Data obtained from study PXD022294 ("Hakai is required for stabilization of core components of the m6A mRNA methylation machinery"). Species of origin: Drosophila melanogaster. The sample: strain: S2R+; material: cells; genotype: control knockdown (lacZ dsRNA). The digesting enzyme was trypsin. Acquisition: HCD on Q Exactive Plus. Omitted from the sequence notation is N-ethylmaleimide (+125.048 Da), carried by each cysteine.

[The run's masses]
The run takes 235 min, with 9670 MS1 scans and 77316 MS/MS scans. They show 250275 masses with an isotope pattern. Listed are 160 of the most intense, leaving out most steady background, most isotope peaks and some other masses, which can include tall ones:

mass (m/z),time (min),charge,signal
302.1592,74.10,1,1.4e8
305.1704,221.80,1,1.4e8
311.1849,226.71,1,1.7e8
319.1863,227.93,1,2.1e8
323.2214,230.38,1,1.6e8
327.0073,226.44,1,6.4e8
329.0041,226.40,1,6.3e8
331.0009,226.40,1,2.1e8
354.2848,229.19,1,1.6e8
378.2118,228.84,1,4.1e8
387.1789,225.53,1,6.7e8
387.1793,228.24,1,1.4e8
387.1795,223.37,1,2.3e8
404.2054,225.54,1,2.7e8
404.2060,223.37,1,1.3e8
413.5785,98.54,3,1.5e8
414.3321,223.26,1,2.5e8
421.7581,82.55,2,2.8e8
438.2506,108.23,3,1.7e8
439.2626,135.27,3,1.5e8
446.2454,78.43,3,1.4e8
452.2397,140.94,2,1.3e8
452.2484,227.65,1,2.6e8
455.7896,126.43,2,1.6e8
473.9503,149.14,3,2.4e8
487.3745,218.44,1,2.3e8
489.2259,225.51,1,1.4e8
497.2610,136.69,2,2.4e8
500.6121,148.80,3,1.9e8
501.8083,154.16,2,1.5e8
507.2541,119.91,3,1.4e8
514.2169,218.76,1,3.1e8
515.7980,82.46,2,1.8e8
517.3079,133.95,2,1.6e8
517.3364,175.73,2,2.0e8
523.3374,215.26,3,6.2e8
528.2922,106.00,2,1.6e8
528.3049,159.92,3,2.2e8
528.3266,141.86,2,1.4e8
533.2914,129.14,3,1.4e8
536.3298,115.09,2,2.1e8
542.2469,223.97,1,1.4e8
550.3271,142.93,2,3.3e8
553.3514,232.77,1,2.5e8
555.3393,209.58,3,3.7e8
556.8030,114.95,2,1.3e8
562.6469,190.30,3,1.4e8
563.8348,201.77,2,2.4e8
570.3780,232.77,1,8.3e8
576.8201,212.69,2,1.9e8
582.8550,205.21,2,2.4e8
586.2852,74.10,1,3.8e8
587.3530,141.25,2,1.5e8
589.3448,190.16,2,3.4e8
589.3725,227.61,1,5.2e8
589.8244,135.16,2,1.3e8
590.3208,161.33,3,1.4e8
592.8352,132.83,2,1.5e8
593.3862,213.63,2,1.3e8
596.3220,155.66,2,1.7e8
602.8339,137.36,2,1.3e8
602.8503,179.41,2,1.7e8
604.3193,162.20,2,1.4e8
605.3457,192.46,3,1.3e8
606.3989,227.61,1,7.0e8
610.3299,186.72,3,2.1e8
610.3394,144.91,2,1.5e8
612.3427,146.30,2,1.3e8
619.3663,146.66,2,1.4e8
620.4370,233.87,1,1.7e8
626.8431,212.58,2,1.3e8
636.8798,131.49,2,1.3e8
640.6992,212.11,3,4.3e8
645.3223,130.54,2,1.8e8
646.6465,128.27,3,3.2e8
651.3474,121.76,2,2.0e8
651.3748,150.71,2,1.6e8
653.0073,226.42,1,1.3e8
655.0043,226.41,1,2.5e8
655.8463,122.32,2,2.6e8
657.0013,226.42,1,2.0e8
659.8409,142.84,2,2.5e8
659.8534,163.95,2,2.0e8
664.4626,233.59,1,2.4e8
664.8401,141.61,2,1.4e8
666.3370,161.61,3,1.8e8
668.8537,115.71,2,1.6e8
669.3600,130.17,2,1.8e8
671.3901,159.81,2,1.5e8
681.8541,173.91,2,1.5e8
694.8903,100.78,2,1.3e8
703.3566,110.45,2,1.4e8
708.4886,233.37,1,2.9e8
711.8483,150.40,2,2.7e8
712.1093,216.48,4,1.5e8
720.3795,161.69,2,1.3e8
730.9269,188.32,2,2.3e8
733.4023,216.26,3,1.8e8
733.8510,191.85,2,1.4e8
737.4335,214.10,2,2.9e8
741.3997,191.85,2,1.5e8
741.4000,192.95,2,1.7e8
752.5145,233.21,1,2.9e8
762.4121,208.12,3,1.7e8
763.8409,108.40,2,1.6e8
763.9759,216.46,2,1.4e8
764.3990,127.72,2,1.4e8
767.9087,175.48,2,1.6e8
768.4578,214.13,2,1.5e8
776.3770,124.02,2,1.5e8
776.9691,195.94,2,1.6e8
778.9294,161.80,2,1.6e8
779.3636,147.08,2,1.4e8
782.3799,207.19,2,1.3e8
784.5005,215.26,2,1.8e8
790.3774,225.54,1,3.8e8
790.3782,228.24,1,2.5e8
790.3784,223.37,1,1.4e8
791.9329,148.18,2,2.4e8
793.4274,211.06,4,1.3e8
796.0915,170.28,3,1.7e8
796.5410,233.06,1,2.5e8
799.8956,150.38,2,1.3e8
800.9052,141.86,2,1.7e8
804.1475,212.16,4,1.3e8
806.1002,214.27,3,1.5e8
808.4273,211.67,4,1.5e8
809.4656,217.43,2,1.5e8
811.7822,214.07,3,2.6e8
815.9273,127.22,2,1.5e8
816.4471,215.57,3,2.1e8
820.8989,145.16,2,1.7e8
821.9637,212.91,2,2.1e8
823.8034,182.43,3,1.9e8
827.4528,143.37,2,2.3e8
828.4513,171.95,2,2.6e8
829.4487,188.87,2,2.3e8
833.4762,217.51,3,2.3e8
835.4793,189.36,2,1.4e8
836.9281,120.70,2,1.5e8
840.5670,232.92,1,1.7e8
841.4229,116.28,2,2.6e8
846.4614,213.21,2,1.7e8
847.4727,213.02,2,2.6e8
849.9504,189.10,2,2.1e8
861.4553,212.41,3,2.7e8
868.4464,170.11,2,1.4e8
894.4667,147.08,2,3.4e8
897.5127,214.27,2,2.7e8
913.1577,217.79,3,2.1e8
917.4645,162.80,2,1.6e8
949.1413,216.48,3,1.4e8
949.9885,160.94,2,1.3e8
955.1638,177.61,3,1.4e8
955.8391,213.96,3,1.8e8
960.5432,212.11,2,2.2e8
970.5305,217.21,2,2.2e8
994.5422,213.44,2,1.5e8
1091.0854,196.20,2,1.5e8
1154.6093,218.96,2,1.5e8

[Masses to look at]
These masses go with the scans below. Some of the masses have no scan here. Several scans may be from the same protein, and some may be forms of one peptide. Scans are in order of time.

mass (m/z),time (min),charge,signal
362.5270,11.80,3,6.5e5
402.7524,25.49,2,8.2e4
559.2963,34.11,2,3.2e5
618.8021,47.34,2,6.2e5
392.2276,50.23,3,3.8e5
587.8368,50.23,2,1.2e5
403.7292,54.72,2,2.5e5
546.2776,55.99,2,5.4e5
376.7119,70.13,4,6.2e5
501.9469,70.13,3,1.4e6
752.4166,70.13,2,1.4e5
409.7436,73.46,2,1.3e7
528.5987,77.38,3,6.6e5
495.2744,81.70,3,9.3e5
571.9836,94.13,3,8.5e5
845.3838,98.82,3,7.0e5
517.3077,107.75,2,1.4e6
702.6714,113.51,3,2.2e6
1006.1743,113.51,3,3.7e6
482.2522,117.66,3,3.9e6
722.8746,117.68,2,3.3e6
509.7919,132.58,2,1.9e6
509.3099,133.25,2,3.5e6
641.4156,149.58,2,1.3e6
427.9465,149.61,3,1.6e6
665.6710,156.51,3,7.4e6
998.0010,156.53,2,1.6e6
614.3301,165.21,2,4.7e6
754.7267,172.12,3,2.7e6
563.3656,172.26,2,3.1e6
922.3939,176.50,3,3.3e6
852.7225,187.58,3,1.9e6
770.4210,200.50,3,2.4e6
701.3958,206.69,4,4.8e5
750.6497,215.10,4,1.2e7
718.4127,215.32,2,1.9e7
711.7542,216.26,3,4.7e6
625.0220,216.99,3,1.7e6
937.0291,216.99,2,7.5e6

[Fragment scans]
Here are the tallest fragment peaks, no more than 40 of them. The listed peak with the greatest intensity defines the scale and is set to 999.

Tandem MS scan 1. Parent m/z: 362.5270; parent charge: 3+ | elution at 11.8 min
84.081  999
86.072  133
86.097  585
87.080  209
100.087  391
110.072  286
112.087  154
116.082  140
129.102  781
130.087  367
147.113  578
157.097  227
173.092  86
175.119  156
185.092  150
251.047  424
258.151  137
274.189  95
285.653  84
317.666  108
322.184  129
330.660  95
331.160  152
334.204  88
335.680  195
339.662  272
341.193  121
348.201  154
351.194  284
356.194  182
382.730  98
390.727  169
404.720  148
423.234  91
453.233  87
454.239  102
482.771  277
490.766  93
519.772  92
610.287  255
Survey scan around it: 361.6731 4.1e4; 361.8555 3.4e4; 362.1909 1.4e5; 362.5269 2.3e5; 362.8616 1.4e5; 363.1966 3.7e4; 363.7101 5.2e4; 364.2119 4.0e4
Candidates, best first: no confident match

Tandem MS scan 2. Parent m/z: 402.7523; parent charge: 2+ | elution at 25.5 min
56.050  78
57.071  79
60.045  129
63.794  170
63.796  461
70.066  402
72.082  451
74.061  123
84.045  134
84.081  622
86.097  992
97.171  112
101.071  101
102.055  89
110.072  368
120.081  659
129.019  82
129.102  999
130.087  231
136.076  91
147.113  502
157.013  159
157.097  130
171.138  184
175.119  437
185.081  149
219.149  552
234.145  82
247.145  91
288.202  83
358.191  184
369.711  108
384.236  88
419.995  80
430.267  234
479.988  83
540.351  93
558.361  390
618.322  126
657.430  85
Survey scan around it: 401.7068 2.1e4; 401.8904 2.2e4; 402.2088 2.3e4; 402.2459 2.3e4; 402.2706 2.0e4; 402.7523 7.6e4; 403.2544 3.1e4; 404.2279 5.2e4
Candidates, best first:
1. FVKPVSK (high)
From: FI23914p1 (HIPP1, Q9VPB0)
Fragment ions: Imm-S 60.045; Imm-P 70.066; Imm-V 72.082; Imm-K-NH3 84.081; Imm-F 120.081; y1-H2O 129.102; y1-NH3 130.087; y1 147.113; a2 219.149; y2 234.145; b2 247.145; y4 430.267; y5-H2O 540.351; y5 558.361; y6 657.430

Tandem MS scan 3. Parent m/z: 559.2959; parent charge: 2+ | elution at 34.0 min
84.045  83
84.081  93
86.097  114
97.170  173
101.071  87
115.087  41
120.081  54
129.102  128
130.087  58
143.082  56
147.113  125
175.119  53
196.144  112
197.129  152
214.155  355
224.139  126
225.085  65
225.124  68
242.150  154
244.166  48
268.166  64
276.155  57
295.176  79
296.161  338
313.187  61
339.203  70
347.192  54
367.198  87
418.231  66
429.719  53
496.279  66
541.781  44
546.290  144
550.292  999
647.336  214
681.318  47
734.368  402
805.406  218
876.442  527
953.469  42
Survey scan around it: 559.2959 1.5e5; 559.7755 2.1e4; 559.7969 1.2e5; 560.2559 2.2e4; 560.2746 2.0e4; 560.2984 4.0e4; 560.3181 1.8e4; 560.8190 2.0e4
Candidates, best first:
1. QLAASTGAAAEK (very high)
From: FI23914p1 (HIPP1, Q9VPB0)
Fragment ions: Imm-E-H2O 84.045; Imm-K-NH3 84.081; Imm-L/I 86.097; a1 101.071; int(AA-CO) 115.087; y1-H2O 129.102; y1-NH3 130.087; int(AA) 143.082; y1 147.113; a2 214.155; b2-H2O 224.139; b2-NH3 225.124; b2 242.150; y2 276.155; b3-H2O 295.176; b3-NH3 296.161; b3 313.187; y3 347.192; b4-NH3 367.198; y4 418.231; y10-H2O++ 429.719; y6 546.290; prec-H2O++ 550.292; y7 647.336; y8 734.368; y9 805.406; y10 876.442; b11-H2O 953.469

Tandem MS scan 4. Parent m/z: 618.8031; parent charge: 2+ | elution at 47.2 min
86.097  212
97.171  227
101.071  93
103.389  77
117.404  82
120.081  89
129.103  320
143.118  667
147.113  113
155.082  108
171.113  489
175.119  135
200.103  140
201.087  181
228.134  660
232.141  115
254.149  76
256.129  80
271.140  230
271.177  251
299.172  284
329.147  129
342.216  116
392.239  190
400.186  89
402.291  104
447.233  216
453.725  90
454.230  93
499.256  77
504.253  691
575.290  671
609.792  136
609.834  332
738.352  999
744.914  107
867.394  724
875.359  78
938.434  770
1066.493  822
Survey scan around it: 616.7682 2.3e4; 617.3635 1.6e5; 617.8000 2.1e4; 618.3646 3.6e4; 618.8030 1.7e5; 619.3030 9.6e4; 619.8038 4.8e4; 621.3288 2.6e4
Candidates, best first:
1. AVGAAEYAGSQGR (very high)
From: Probable ATP-dependent RNA helicase kurz (kz, O46072)
Fragment ions: Imm-Q 101.071; a2 143.118; b2 171.113; y1 175.119; int(GAA) 200.103; int(AE) 201.087; b3 228.134; y2 232.141; a4 271.177; b4 299.172; int(GAAE) 329.147; y4 447.233; b6 499.256; y5 504.253; y6 575.290; prec-H2O++ 609.792; y7 738.352; y8 867.394; y9 938.434; y11 1066.493

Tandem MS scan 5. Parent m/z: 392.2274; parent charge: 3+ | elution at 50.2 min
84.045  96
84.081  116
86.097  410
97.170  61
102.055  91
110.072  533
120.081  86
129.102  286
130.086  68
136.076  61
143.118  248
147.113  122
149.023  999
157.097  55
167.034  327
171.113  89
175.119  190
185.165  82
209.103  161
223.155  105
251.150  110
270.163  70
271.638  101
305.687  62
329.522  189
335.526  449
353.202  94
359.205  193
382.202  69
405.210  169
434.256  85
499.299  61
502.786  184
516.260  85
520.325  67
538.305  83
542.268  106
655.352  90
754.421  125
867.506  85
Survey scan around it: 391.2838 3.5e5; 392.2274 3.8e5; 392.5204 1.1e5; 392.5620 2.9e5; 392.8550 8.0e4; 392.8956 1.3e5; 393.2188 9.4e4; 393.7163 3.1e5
Candidates, best first:
1. VAHLVIHTER (very high)
From: FI23914p1 (HIPP1, Q9VPB0)
Fragment ions: Imm-E-H2O 84.045; Imm-L/I 86.097; Imm-E 102.055; Imm-H 110.072; a2 143.118; b2 171.113; y1 175.119; y4++ 271.638; y8+++ 335.526; y9+++ 359.205; y3 405.210; y7++ 434.256; y8++ 502.786; b5 520.325; y9++ 538.305; y4 542.268; y5 655.352; y6 754.421; y7 867.506

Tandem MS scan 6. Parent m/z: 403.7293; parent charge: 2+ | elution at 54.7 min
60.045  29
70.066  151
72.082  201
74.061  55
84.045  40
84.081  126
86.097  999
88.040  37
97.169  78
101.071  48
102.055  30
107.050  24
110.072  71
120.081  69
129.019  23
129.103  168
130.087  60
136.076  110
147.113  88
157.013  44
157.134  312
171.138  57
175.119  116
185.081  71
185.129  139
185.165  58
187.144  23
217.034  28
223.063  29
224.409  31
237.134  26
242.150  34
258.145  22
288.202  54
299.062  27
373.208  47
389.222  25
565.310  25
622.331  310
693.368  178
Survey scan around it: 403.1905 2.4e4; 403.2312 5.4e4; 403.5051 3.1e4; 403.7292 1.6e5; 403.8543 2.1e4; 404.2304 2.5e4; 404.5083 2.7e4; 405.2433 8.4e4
Candidates, best first:
1. LAGYQVR (high)
From: Fimbrin (Fim, O61604)
Fragment ions: Imm-V 72.082; Imm-Q-NH3 84.045; Imm-L/I 86.097; Imm-Q 101.071; Imm-Y 136.076; a2 157.134; y1 175.119; b2 185.129; b3 242.150; y4 565.310; y5 622.331; y6 693.368

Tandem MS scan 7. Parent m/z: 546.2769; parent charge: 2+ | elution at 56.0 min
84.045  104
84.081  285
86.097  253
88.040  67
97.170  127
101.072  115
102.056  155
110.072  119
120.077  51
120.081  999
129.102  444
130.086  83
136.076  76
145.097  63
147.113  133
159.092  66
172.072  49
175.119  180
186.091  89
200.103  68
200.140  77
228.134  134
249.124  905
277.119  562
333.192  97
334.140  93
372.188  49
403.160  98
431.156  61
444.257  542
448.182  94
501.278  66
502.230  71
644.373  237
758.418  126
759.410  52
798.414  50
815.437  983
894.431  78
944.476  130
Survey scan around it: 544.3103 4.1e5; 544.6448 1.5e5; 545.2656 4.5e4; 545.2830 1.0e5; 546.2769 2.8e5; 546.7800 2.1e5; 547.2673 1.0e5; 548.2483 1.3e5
Candidates, best first:
1. FEGNVTPATR (very high)
From: Probable ATP-dependent RNA helicase kurz (kz, O46072)
Fragment ions: Imm-E-H2O 84.045; Imm-E 102.056; Imm-F 120.081; int(GN) 172.072; y1 175.119; a2 249.124; b2 277.119; b3 334.140; int(GNVT) 372.188; b4-NH3 431.156; y4 444.257; b4 448.182; y6 644.373; y7 758.418; y8-NH3 798.414; y8 815.437; y9 944.476

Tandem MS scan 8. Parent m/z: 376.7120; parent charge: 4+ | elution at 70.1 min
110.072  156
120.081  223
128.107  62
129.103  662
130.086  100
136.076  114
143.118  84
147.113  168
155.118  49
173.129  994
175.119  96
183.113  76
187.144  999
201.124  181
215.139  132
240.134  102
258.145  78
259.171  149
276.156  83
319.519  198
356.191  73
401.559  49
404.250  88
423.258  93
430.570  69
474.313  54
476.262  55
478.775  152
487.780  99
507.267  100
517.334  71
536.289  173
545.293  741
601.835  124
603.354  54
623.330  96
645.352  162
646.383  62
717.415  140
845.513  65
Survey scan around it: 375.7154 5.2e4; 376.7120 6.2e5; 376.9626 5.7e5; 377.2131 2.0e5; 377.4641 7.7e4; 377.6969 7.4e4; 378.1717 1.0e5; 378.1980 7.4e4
Candidates, best first:
1. TLSIDEKAEIKEK (very high)
From: Fimbrin (Fim, O61604)
Fragment ions: y1-H2O 129.103; y1-NH3 130.086; y1 147.113; int(LS-CO) 173.129; int(LS-H2O) 183.113; a2 187.144; int(LS) 201.124; b2 215.139; y2-H2O 258.145; y4++ 259.171; y2 276.156; y10+++ 401.559; y3 404.250; y7++ 423.258; y11+++ 430.570; y8-H2O++ 478.775; y8++ 487.780; y4 517.334; y9-H2O++ 536.289; y9++ 545.293; y10++ 601.835; y11++ 645.352; y5 646.383; y6 717.415; y7 845.513

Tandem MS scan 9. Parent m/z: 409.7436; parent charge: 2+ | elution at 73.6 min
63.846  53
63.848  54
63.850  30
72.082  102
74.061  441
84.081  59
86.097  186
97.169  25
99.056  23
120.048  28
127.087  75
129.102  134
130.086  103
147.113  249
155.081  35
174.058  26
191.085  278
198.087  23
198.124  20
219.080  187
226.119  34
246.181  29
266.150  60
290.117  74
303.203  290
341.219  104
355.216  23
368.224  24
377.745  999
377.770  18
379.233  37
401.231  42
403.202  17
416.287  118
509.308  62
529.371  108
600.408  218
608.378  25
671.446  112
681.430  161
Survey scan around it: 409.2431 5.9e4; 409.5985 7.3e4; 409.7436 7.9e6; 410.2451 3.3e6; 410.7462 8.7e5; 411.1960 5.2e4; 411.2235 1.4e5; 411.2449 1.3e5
Candidates, best first: no reliable match

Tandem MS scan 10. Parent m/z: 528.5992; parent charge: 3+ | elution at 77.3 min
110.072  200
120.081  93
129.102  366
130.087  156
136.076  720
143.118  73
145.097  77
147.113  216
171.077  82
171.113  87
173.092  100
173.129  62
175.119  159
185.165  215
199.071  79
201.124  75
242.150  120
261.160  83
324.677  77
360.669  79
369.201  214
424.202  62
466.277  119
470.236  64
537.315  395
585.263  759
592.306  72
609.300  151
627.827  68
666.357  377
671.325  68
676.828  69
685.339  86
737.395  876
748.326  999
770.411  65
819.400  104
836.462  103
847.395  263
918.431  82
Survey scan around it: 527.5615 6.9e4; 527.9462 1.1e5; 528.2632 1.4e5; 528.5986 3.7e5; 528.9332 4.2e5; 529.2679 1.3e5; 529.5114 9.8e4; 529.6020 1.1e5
Candidates, best first:
1. RTPDDYVAEAYRK (very high)
From: Probable ATP-dependent RNA helicase kurz (kz, O46072)
Fragment ions: y1-H2O 129.102; y1-NH3 130.087; Imm-Y 136.076; int(VA-CO) 143.118; y1 147.113; int(VA) 171.113; y5-H2O++ 324.677; y6++ 369.201; b7++ 424.202; y3 466.277; b4 470.236; y4 537.315; b5 585.263; y5 666.357; y6 737.395; b6 748.326; a7 819.400; y7 836.462; b7 847.395; b8 918.431

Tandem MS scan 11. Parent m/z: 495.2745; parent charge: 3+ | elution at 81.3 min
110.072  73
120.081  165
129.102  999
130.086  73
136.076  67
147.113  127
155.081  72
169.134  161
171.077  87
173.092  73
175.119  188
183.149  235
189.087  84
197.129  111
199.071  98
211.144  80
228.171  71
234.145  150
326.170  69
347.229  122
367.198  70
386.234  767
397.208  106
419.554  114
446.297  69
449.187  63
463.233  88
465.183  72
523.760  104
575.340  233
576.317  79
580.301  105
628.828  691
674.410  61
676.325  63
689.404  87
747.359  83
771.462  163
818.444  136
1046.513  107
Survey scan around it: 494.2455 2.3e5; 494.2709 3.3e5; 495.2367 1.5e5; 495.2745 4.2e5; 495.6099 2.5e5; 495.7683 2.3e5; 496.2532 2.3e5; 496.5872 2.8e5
Candidates, best first:
1. KVPLADIADKEER (very high)
From: Probable ATP-dependent RNA helicase kurz (kz, O46072)
Fragment ions: y1 175.119; b2-NH3 211.144; b2 228.171; int(PLAD) 397.208; y11+++ 419.554; y9++ 523.760; y10++ 580.301; y11++ 628.828; y5 676.325; y6 747.359; y9 1046.513
Likely co-fragmented peptide: ESPVEVISK, 2+, precursor 494.27. Ions: y1 147.113; y2 234.145; y3 347.229; y4 446.297; y5 575.340; y6 674.410; y7 771.462

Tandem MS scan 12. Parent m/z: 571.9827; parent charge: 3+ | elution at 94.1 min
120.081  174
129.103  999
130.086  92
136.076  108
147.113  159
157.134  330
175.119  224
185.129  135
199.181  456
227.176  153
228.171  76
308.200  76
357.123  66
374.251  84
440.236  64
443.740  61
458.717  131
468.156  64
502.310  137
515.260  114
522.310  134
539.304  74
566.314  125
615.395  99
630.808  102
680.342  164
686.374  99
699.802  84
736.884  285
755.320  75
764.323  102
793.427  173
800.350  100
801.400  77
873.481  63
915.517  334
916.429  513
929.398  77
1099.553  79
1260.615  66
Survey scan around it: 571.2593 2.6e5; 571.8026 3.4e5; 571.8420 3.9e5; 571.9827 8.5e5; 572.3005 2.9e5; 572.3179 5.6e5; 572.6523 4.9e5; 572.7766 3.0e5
Candidates, best first:
1. KLLVEEEEELQAKR (very high)
From: Probable ATP-dependent RNA helicase kurz (kz, O46072)
Fragment ions: y1 175.119; y5++ 308.200; y3 374.251; y4 502.310; prec-NH3+++ 566.314; y5 615.395; y10++ 630.808; y11++ 680.342; y12++ 736.884; y13++ 793.427; y7 873.481; b9 1099.553; y10 1260.615

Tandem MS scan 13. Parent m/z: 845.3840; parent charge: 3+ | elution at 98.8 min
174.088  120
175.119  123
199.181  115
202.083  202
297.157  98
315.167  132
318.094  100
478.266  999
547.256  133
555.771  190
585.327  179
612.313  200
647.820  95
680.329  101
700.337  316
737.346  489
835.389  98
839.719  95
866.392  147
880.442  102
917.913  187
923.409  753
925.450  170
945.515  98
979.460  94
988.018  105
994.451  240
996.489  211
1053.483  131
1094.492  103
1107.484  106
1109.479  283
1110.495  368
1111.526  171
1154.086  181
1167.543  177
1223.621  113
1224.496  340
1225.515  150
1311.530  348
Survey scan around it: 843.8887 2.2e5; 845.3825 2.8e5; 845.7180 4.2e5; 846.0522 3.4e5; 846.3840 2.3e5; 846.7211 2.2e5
Candidates, best first:
1. NSLDNRPGAANLSDDAGEGSDPSFK (very high)
From: FI23914p1 (HIPP1, Q9VPB0)
Fragment ions: a2 174.088; b2 202.083; b3-H2O 297.157; b3 315.167; int(SDD) 318.094; y4 478.266; b11-NH3++ 547.256; b11++ 555.771; b12++ 612.313; y6 680.329; b6 700.337; y7 737.346; prec-NH3+++ 839.719; y8 866.392; y19++ 917.913; y9 923.409; b9 925.450; b10-NH3 979.460; y10 994.451; b10 996.489; y11 1109.479; y22++ 1110.495; b12 1223.621; y12 1224.496; y13 1311.530

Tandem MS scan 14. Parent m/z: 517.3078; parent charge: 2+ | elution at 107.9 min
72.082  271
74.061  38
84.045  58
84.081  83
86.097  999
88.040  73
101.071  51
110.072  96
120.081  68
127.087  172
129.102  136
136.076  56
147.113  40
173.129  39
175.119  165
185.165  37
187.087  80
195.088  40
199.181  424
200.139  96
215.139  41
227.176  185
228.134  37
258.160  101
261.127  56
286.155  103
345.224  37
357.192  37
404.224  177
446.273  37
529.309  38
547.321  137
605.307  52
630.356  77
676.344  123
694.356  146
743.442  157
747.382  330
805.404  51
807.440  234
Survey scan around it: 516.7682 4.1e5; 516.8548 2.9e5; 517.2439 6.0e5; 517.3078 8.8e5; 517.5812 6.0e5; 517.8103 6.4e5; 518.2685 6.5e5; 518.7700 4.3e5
Candidates, best first:
1. LIIM[Oxidation]SATLR (very high)
From: Probable ATP-dependent RNA helicase kurz (kz, O46072)
Fragment ions: Imm-T 74.061; Imm-L/I 86.097; y1 175.119; a2 199.181; int(TL) 215.139; b2 227.176; int(IM[Oxidation]) 261.127; y7++ 404.224; y5-H2O 529.309; y5 547.321; y6-CH4SO 630.356; y6-H2O 676.344; y6 694.356; y7-CH4SO 743.442; y7 807.440

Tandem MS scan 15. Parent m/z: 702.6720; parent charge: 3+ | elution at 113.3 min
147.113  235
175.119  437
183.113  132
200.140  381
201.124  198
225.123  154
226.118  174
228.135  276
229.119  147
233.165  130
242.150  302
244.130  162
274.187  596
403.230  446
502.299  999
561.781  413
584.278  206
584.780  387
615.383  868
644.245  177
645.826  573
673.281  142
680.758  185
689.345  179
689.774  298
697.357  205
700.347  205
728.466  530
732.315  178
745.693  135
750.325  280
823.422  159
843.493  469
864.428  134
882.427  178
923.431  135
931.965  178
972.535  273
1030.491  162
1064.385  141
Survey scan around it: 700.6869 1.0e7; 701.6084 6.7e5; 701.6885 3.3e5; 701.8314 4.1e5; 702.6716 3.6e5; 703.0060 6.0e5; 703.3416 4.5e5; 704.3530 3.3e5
Candidates, best first:
1. ADKPGGTTSGDM[Oxidation]EDLLVEVR (high)
From: Fragile X messenger ribonucleoprotein 1, isoform G (Fmr1, A0A0B4K618)
Fragment ions: y1 175.119; int(DL-CO) 201.124; b5-H2O++ 226.118; int(DL) 229.119; int(DK) 244.130; y2 274.187; y3 403.230; y4 502.299; y5 615.383; b14++ 689.774; y6 728.466; y7 843.493; y8 972.535

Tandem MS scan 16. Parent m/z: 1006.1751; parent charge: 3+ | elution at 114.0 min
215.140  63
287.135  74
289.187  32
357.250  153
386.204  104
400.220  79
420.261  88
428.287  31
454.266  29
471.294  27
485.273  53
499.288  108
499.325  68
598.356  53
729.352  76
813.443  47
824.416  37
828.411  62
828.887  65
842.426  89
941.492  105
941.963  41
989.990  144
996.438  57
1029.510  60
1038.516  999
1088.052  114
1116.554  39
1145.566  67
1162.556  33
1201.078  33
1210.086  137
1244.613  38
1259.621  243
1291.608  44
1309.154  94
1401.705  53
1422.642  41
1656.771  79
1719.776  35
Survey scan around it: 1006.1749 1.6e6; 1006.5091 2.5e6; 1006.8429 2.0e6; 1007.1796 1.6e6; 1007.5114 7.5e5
Candidates, best first:
1. ITGQVVEDVPPPKPAEDQSTDQADAAPIK (very high)
From: Isoform A of Lon protease homolog, mitochondrial (Lon, Q7KUT2-2)
Fragment ions: b2 215.140; int(TGQ) 287.135; y3 357.250; int(TGQV) 386.204; b4 400.220; int(PPPK) 420.261; y4 428.287; a5 471.294; b5 499.288; y5 499.325; b6 598.356; y8 813.443; b8-H2O 824.416; y16++ 828.887; b8 842.426; b9 941.492; y19++ 989.990; y20++ 1038.516; y21++ 1088.052; y11 1116.554; y22++ 1145.566; y23-H2O++ 1201.078; y23++ 1210.086; y12 1244.613; y25++ 1309.154; y27++ 1401.705; y16 1656.771

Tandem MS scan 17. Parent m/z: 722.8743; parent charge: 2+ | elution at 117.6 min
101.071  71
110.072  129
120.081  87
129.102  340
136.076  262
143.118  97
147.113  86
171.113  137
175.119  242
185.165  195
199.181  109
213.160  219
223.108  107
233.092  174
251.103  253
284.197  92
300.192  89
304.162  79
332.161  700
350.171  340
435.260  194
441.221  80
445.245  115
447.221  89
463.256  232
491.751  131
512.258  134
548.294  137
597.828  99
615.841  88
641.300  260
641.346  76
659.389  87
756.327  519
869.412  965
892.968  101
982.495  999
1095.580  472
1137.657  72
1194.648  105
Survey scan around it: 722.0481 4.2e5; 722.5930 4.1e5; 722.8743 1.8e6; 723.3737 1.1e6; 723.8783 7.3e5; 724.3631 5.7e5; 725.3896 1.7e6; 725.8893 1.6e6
Candidates, best first:
1. YSVIILDEAHER (very high)
From: Probable ATP-dependent RNA helicase kurz (kz, O46072) (or a close relative)
Fragment ions: Imm-H 110.072; Imm-Y 136.076; y1 175.119; int(VI-CO) 185.165; int(VI) 213.160; a2 223.108; b2-H2O 233.092; b2 251.103; int(SVI) 300.192; y2 304.162; b3-H2O 332.161; b3 350.171; a4 435.260; y3 441.221; b4-H2O 445.245; b4 463.256; y8++ 491.751; y4 512.258; y9++ 548.294; y10++ 597.828; y5 641.300; y11++ 641.346; y6 756.327; y7 869.412; y8 982.495; y9 1095.580; y10 1194.648

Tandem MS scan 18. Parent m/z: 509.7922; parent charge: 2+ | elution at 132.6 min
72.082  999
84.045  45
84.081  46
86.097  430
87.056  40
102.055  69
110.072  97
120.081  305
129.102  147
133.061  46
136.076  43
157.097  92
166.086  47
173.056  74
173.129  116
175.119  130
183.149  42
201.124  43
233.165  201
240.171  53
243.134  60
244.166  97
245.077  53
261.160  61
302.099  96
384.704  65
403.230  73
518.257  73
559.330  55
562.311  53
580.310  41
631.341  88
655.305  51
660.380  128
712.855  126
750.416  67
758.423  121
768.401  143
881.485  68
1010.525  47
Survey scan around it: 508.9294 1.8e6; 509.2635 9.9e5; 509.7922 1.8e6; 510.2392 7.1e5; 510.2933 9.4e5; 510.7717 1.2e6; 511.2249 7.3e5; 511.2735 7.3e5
Candidates, best first:
1. FLAQMALPK (high)
From: Probable ATP-dependent RNA helicase kurz (kz, O46072)
Fragment ions: Imm-Q-NH3 84.045; Imm-K-NH3 84.081; Imm-L/I 86.097; Imm-F 120.081; y1-H2O 129.102; a2 233.165; y2 244.166; b2 261.160; y5 559.330; y7 758.423
Likely co-fragmented peptide: VGDELELHIDVER, 3+, precursor 508.59. Ions: b2 157.097; y1 175.119; y3 403.230; y4 518.257; y5 631.341; y6 768.401; y7 881.485; y8 1010.525

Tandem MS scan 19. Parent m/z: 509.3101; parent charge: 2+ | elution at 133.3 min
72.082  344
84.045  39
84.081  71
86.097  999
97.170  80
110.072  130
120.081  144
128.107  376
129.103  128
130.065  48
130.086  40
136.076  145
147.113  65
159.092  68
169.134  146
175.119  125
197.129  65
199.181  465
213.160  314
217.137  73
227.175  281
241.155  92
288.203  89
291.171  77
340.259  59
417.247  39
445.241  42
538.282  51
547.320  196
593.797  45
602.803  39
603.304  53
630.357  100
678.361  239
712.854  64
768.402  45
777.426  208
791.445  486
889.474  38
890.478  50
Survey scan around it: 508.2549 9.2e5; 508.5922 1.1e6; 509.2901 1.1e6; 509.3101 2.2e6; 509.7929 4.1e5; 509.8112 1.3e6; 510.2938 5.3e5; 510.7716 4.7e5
Relative to scan 14, the neutral mass is about 16.00 Da lighter. The peaks in common include that scan's b2, y1 and y5. Moved by the same mass: that scan's y6 to 678.361, y7 to 791.445.
Candidates, best first:
1. LIIMSATLR (very high)
From: Probable ATP-dependent RNA helicase kurz (kz, O46072)
Fragment ions: Imm-L/I 86.097; y1 175.119; a2 199.181; b2 227.175; y2 288.203; b3 340.259; y5 547.320; y6 678.361; y7 791.445

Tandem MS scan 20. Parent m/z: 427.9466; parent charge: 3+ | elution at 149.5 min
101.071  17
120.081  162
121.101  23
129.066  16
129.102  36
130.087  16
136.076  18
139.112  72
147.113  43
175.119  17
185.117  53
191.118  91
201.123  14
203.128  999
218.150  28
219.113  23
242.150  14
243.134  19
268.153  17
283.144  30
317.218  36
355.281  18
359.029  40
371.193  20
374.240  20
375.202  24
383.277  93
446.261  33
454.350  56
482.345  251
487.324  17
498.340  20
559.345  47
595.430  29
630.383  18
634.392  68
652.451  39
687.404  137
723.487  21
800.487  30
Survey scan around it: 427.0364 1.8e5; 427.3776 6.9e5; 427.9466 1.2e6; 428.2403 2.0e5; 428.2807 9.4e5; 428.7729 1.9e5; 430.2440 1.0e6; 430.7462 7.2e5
Candidates, best first:
1. RLIVLGALEVAK (very high)
From: Probable ATP-dependent RNA helicase kurz (kz, O46072)
Fragment ions: y1-H2O 129.102; y1-NH3 130.087; y1 147.113; y2-NH3 201.123; y2 218.150; int(LGA) 242.150; y3 317.218; a3 355.281; int(GALE) 371.193; b3 383.277; y4 446.261; a4 454.350; b4 482.345; y5 559.345; b5 595.430; y6 630.383; b6 652.451; y7 687.404; b7 723.487; y8 800.487

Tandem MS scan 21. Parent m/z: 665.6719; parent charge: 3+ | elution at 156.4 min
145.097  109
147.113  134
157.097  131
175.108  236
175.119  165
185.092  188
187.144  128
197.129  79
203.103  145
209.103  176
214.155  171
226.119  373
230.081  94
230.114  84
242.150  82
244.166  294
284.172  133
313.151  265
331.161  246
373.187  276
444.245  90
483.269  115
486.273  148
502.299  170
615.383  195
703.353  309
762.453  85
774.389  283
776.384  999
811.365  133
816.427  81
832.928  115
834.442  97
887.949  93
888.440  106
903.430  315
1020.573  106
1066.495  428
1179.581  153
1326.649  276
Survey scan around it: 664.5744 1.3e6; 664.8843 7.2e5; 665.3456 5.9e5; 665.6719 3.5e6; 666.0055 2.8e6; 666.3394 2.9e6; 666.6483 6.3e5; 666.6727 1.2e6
Candidates, best first:
1. TTQLPQFLYEAGYAQHK (very high)
From: Probable ATP-dependent RNA helicase kurz (kz, O46072)
Fragment ions: y1 147.113; a2 175.108; b2-H2O 185.092; b2 203.103; int(QL-CO) 214.155; int(PQ) 226.119; int(TQ) 230.114; int(QL) 242.150; y2 284.172; b3-H2O 313.151; b3 331.161; int(PQF) 373.187; b4 444.245; y4 483.269; int(LPQF) 486.273; y6 703.353; y7 774.389; y13++ 776.384; b7 816.427; y14++ 832.928; y15-H2O++ 887.949; y15-NH3++ 888.440; y8 903.430; y9 1066.495; y10 1179.581; y11 1326.649

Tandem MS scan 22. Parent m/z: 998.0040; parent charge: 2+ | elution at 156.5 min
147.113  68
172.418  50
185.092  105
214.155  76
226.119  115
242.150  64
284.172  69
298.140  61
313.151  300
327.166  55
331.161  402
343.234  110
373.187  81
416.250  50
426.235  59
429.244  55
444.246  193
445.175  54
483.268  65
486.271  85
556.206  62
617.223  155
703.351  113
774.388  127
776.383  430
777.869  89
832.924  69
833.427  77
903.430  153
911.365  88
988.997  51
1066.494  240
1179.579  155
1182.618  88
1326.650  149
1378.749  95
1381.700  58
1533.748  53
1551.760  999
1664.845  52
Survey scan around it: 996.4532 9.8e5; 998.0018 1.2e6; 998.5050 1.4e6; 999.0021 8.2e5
The same neutral mass as scan 21, at another charge and at about the same time. The peaks in common include that scan's y6, y7, y8, y9, y10, y11, y13++ and y14++.
Candidates, best first:
1. TTQLPQFLYEAGYAQHK (very high)
From: Probable ATP-dependent RNA helicase kurz (kz, O46072)
Fragment ions: y1 147.113; b2-H2O 185.092; int(QL-CO) 214.155; int(PQ) 226.119; int(QL) 242.150; y2 284.172; b3-H2O 313.151; b3 331.161; int(PQF) 373.187; a4 416.250; b4-H2O 426.235; b4 444.246; y4 483.268; int(LPQF) 486.271; y6 703.351; y7 774.388; y13++ 776.383; y14++ 832.924; y14++ isotope 833.427; y8 903.430; prec-H2O++ 988.997; y9 1066.494; y10 1179.579; y11 1326.650; y13-H2O 1533.748; y13 1551.760; y14 1664.845

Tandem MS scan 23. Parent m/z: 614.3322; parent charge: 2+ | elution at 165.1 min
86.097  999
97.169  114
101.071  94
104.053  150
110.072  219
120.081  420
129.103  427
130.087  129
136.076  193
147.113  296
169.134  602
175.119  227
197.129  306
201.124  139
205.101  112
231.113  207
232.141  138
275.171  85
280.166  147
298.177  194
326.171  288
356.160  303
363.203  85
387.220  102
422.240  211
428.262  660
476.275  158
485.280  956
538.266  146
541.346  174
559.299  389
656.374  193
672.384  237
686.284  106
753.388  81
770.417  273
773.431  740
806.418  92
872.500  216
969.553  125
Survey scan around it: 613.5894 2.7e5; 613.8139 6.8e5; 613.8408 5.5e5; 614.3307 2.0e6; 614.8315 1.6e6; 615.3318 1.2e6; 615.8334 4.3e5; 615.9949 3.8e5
Candidates, best first:
1. [Gln->pyro-Glu]-QFPVTIHFQK (very high)
From: Probable ATP-dependent RNA helicase kurz (kz, O46072)
Fragment ions: Imm-L/I 86.097; Imm-Q 101.071; Imm-H 110.072; Imm-F 120.081; y1-H2O 129.103; y1-NH3 130.087; y1 147.113; int(PV-CO) 169.134; int(PV) 197.129; int(VT) 201.124; a2 231.113; y2 275.171; int(PVT-H2O) 280.166; int(PVT) 298.177; b3 356.160; y6++ 387.220; y3 422.240; y8-H2O++ 476.275; y8++ 485.280; b5-H2O 538.266; y4 559.299; y5 672.384; y6 773.431; b7 806.418; y7 872.500; y8 969.553

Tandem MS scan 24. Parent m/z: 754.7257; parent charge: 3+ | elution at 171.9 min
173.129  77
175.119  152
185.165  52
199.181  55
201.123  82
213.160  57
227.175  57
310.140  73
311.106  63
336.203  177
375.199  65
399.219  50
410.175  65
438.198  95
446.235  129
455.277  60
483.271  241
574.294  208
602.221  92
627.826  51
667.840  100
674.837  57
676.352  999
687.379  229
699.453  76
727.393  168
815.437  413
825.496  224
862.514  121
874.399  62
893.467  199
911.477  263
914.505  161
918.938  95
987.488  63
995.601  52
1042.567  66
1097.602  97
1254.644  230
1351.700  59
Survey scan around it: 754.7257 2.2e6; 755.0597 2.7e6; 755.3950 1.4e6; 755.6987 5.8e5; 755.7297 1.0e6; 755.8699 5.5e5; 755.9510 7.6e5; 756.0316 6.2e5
Candidates, best first:
1. VVHFPFPSPPDQVQLQAAER (very high)
From: Probable ATP-dependent RNA helicase kurz (kz, O46072)
Fragment ions: y1 175.119; int(PPD) 310.140; b3 336.203; y3 375.199; y7-H2O++ 399.219; int(PPDQ) 438.198; y4 446.235; a4 455.277; b4 483.271; y5 574.294; y11++ 627.826; y12-NH3++ 667.840; b12++ 674.837; y12++ 676.352; y6 687.379; b6 727.393; y7 815.437; b8-H2O 893.467; b8 911.477; y8 914.505; y9 1042.567; y11 1254.644; y12 1351.700

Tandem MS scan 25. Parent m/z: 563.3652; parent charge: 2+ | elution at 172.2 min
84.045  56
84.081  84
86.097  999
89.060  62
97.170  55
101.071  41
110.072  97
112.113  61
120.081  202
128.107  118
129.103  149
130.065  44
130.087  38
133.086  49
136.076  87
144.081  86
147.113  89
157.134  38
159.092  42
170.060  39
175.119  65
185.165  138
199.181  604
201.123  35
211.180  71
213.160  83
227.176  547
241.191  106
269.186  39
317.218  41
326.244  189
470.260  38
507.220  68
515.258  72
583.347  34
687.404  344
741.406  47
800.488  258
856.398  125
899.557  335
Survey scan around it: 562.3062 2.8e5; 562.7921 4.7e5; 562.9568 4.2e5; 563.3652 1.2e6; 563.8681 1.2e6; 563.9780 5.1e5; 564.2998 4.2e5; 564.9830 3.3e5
Relative to scan 20, this peptide measures about 156.10 Da lighter. The peaks in common include that scan's y1, y3, y7 and y8. Shifted by that mass: that scan's b3 to 227.176 (b2 here), b4 to 326.244 (b3 here).
Candidates, best first:
1. LIVLGALEVAK (very high)
From: Probable ATP-dependent RNA helicase kurz (kz, O46072)
Fragment ions: Imm-E-H2O 84.045; Imm-K-NH3 84.081; Imm-L/I 86.097; y1-H2O 129.103; y1-NH3 130.087; y1 147.113; int(IV-CO) 185.165; a2 199.181; y2-NH3 201.123; int(IV) 213.160; b2 227.176; y3 317.218; b3 326.244; y7 687.404; y8 800.488; y9 899.557

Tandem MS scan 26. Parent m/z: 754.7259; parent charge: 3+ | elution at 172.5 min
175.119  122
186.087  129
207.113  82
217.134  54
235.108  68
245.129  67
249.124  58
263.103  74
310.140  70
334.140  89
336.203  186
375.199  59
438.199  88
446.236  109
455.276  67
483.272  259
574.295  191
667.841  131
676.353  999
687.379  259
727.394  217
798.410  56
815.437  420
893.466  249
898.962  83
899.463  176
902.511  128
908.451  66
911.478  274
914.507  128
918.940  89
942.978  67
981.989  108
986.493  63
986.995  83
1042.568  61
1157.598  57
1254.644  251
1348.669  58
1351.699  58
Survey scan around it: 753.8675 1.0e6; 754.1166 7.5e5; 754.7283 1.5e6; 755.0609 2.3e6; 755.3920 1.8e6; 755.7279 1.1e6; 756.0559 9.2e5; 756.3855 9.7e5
The same precursor as scan 24. Shared peaks include that scan's y5, y6, y7, y8, y9, y11, y12 and y12++.
Candidates, best first:
1. VVHFPFPSPPDQVQLQAAER (very high)
From: Probable ATP-dependent RNA helicase kurz (kz, O46072)
Fragment ions: y1 175.119; int(FP-CO) 217.134; int(FP) 245.129; int(PPD) 310.140; b3 336.203; y3 375.199; int(PPDQ) 438.199; y4 446.236; a4 455.276; b4 483.272; y5 574.295; y12-NH3++ 667.841; y12++ 676.353; y6 687.379; b6 727.394; y7-NH3 798.410; y7 815.437; b8-H2O 893.466; b8 911.478; y8 914.507; y9 1042.568; y10 1157.598; y11 1254.644; b12 1348.669; y12 1351.699

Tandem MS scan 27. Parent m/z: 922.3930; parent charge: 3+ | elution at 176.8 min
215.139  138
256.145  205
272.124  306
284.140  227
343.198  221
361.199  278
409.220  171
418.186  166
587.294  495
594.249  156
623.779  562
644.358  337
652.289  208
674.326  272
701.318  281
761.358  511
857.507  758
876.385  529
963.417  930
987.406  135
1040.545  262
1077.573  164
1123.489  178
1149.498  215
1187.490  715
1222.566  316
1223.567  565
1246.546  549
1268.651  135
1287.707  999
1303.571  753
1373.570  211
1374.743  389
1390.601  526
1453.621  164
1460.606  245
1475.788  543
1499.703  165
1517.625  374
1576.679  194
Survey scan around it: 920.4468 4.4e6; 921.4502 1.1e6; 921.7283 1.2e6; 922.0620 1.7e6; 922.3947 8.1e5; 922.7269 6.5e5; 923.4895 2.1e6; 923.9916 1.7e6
Candidates, best first: unassigned
A peptide near this m/z would explain some peaks: M[Oxidation]RNPWGNDAEWSGPWSDSSPEWR, 3+, precursor 921.73. Ions: y2 361.199; b3 418.186; y4 587.294; y5 674.326; b5 701.318; y6 761.358; y7 876.385; y8 963.417; b8 987.406; y9 1149.498; b10 1187.490; y10 1246.546; y11 1303.571; b11 1373.570; y12 1390.601; b12 1460.606; b13 1517.625; y13 1576.679

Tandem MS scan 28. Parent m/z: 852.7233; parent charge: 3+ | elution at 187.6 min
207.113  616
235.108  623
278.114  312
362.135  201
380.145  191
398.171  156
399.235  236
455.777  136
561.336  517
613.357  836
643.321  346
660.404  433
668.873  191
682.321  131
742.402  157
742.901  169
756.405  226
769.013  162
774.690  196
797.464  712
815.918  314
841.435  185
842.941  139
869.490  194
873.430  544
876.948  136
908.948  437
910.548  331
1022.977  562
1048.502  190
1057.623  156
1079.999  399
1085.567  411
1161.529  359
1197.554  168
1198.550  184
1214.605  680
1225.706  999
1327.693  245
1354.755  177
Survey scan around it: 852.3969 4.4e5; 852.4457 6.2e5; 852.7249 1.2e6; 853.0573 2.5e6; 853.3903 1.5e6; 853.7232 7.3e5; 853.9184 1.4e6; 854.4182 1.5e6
Candidates, best first:
1. YAYNCADM[Oxidation]EEPAFLHVSSVLR (very high)
From: Probable ATP-dependent RNA helicase kurz (kz, O46072)
Fragment ions: a2 207.113; b2 235.108; int(YN) 278.114; b3 398.171; y7++ 399.235; y8++ 455.777; y5 561.336; y11++ 613.357; y6 660.404; y12-H2O++ 668.873; y13++ 742.402; y13++ isotope 742.901; y19+++ 774.690; y7 797.464; y14++ 815.918; y15-CH4SO++ 841.435; y15++ 873.430; y16-CH4SO++ 876.948; y16++ 908.948; y8 910.548; y17++ 1022.977; y9 1057.623; y18++ 1079.999; y19++ 1161.529; y11 1225.706; y12 1354.755

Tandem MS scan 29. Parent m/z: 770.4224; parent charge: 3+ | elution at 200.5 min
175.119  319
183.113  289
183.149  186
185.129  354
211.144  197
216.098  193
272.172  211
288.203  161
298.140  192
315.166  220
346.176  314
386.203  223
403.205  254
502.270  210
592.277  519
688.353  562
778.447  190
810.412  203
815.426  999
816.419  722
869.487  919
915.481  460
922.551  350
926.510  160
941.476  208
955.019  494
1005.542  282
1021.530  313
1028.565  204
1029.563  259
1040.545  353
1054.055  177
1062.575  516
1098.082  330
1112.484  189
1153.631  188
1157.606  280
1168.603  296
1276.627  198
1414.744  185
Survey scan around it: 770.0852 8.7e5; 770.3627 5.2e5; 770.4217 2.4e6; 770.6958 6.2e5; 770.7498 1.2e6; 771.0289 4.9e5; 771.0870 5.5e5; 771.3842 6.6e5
Candidates, best first:
1. LANTGNPIIEKEIVQWVNNR via the M+1 peak (very high)
From: Fimbrin (Fim, O61604)
Fragment ions: y1 175.119; int(PI-CO) 183.149; b2 185.129; int(PI) 211.144; int(NT) 216.098; y3 403.205; y4 502.270; y5 688.353; y6 816.419; y14++ 869.487; y7 915.481; y15++ 926.510; y16++ 955.019; y17++ 1005.542; y8 1028.565; y8 isotope 1029.563; y18-NH3++ 1054.055; y19++ 1098.082; y9 1157.606; y11 1414.744

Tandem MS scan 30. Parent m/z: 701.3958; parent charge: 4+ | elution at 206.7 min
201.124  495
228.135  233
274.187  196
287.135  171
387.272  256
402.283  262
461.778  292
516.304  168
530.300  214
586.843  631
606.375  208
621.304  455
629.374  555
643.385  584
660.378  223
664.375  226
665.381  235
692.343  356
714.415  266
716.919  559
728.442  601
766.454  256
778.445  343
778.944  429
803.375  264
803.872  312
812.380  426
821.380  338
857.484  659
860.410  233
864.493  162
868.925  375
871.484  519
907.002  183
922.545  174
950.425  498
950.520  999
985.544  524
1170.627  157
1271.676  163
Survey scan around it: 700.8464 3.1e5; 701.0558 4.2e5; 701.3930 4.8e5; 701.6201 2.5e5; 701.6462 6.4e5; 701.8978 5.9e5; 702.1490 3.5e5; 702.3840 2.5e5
Candidates, best first:
1. IHNKLPEGGILIFVTGQQEVNQLVR (very high)
From: Probable ATP-dependent RNA helicase kurz (kz, O46072)
Fragment ions: int(VT) 201.124; int(GGI) 228.135; y2 274.187; int(TGQ) 287.135; y3 387.272; b10++ 530.300; b11++ 586.843; b5 606.375; y5 629.374; b12++ 643.385; b13++ 716.919; y6 728.442; b14++ 766.454; y7 857.484; b8-H2O 871.484; y8 985.544; y10 1170.627; y11 1271.676
Likely co-fragmented peptide: QDM[Oxidation]PSALHRVEGASQLLEEASDMLR, 4+, precursor 700.59. Ions: y5 621.304; y6 692.343; y7 821.380; y8 950.425

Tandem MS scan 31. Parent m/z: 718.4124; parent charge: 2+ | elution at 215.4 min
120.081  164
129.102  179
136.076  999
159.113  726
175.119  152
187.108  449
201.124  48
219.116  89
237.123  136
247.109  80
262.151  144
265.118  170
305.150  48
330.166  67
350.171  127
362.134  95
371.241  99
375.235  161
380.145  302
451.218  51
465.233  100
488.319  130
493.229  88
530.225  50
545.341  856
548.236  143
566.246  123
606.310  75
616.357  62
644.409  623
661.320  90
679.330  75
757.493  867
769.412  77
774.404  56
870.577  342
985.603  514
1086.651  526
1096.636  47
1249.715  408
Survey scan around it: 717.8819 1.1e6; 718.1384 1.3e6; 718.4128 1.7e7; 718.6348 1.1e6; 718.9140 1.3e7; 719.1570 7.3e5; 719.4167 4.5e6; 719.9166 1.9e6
Candidates, best first:
1. SVYTDILVGLLSR (very high)
From: Probable ATP-dependent RNA helicase kurz (kz, O46072)
Fragment ions: Imm-Y 136.076; a2 159.113; y1 175.119; b2 187.108; int(LS) 201.124; int(YT-CO) 237.123; int(YT-H2O) 247.109; y2 262.151; int(YT) 265.118; int(TDI) 330.166; b3 350.171; int(YTD-H2O) 362.134; y3 375.235; int(YTD) 380.145; b4 451.218; y4 488.319; int(YTDI) 493.229; y5 545.341; b5-H2O 548.236; b5 566.246; y11-H2O++ 616.357; y6 644.409; b6-H2O 661.320; b6 679.330; y7 757.493; b7-H2O 774.404; y8 870.577; y9 985.603; y10 1086.651; y11 1249.715

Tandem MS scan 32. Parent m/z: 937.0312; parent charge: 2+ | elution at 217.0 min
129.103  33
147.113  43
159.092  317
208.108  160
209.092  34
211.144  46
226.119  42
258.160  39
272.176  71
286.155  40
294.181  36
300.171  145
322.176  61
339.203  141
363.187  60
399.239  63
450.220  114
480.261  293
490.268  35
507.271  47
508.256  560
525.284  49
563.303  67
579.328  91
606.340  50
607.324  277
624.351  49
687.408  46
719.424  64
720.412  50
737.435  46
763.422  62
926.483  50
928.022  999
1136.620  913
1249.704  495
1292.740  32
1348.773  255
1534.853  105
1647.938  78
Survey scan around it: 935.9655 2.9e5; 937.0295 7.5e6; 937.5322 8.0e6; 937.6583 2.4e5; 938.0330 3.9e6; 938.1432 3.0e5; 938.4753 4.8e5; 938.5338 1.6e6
Candidates, best first:
1. QPLWVLPLYSLLSSEK (very high)
From: Probable ATP-dependent RNA helicase kurz (kz, O46072)
Fragment ions: y1-H2O 129.103; y1 147.113; Imm-W 159.092; b2-H2O 208.108; b2-NH3 209.092; int(PL) 211.144; b2 226.119; int(WV-CO) 258.160; int(LW-CO) 272.176; int(WV) 286.155; int(LW) 300.171; b3-NH3 322.176; b3 339.203; y3 363.187; int(LWV) 399.239; y4 450.220; b4-H2O 507.271; b4-NH3 508.256; b4 525.284; y5 563.303; b5-H2O 606.340; b5-NH3 607.324; b5 624.351; int(PLYSLL) 687.408; b6-H2O 719.424; b6-NH3 720.412; b6 737.435; y7 763.422; y8 926.483; prec-H2O++ 928.022; y10 1136.620; y11 1249.704; b11-H2O 1292.740; y12 1348.773; y13 1534.853; y14 1647.938

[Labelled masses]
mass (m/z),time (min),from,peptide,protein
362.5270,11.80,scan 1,unassigned,-
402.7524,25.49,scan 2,FVKPVSK,HIPP1
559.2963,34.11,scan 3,QLAASTGAAAEK,HIPP1
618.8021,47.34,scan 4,AVGAAEYAGSQGR,kz
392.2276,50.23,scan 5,VAHLVIHTER,HIPP1
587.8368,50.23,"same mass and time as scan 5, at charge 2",VAHLVIHTER,HIPP1
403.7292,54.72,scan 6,LAGYQVR,Fim
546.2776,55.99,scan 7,FEGNVTPATR,kz
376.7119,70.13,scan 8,TLSIDEKAEIKEK,Fim
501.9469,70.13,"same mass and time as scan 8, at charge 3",TLSIDEKAEIKEK,Fim
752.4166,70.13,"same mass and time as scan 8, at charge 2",TLSIDEKAEIKEK,Fim
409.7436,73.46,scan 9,unassigned,-
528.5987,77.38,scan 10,RTPDDYVAEAYRK,kz
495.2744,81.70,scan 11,KVPLADIADKEER,kz
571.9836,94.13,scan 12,KLLVEEEEELQAKR,kz
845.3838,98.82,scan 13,NSLDNRPGAANLSDDAGEGSDPSFK,HIPP1
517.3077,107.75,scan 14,LIIM[Oxidation]SATLR,kz
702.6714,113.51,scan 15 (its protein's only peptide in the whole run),ADKPGGTTSGDM[Oxidation]EDLLVEVR,Fmr1 (rests on one peptide)
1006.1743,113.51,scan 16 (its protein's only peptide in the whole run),ITGQVVEDVPPPKPAEDQSTDQADAAPIK,Lon (rests on one peptide)
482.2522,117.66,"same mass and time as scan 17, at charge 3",YSVIILDEAHER,kz (or a close relative)
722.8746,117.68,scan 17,YSVIILDEAHER,kz (or a close relative)
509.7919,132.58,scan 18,FLAQMALPK,kz
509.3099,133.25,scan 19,LIIMSATLR,kz
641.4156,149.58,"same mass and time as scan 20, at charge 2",RLIVLGALEVAK,kz
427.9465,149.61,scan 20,RLIVLGALEVAK,kz
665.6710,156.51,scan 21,TTQLPQFLYEAGYAQHK,kz
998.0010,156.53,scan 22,TTQLPQFLYEAGYAQHK,kz
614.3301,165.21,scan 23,[Gln->pyro-Glu]-QFPVTIHFQK,kz
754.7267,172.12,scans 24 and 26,VVHFPFPSPPDQVQLQAAER,kz
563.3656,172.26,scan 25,LIVLGALEVAK,kz
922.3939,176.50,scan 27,unassigned,-
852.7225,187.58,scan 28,YAYNCADM[Oxidation]EEPAFLHVSSVLR,kz
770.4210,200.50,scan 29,LANTGNPIIEKEIVQWVNNR via the M+1 peak,Fim
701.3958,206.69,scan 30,IHNKLPEGGILIFVTGQQEVNQLVR,kz
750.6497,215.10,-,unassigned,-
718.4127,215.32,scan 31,SVYTDILVGLLSR,kz
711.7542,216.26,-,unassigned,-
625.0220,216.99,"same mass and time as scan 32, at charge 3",QPLWVLPLYSLLSSEK,kz
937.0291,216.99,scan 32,QPLWVLPLYSLLSSEK,kz

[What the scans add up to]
- Scans 2, 3, 5 and 13: 4 peptides of FI23914p1 (HIPP1, Q9VPB0). These scans cover residues 346-357, 613-644 and 679-688 of its 926 residues.
- Scans 4, 7, 10, 11, 12, 14, 17, 18, 19, 20, 21, 22, 23, 24, 25, 26, 28, 30, 31 and 32: 17 peptides of Probable ATP-dependent RNA helicase kurz (kz, O46072). These scans cover residues 162-175, 290-306, 342-351, 373-397, 411-419, 443-465, 469-493, 555-563, 615-630, 750-781, 879-891, 961-973 and 978-998 of its 1192 residues. 1 of the peptides could also come from a close relative.
- Scans 6, 8 and 29: 3 peptides of Fimbrin (Fim, O61604). These scans cover residues 10-22, 50-56 and 506-525 of its 640 residues.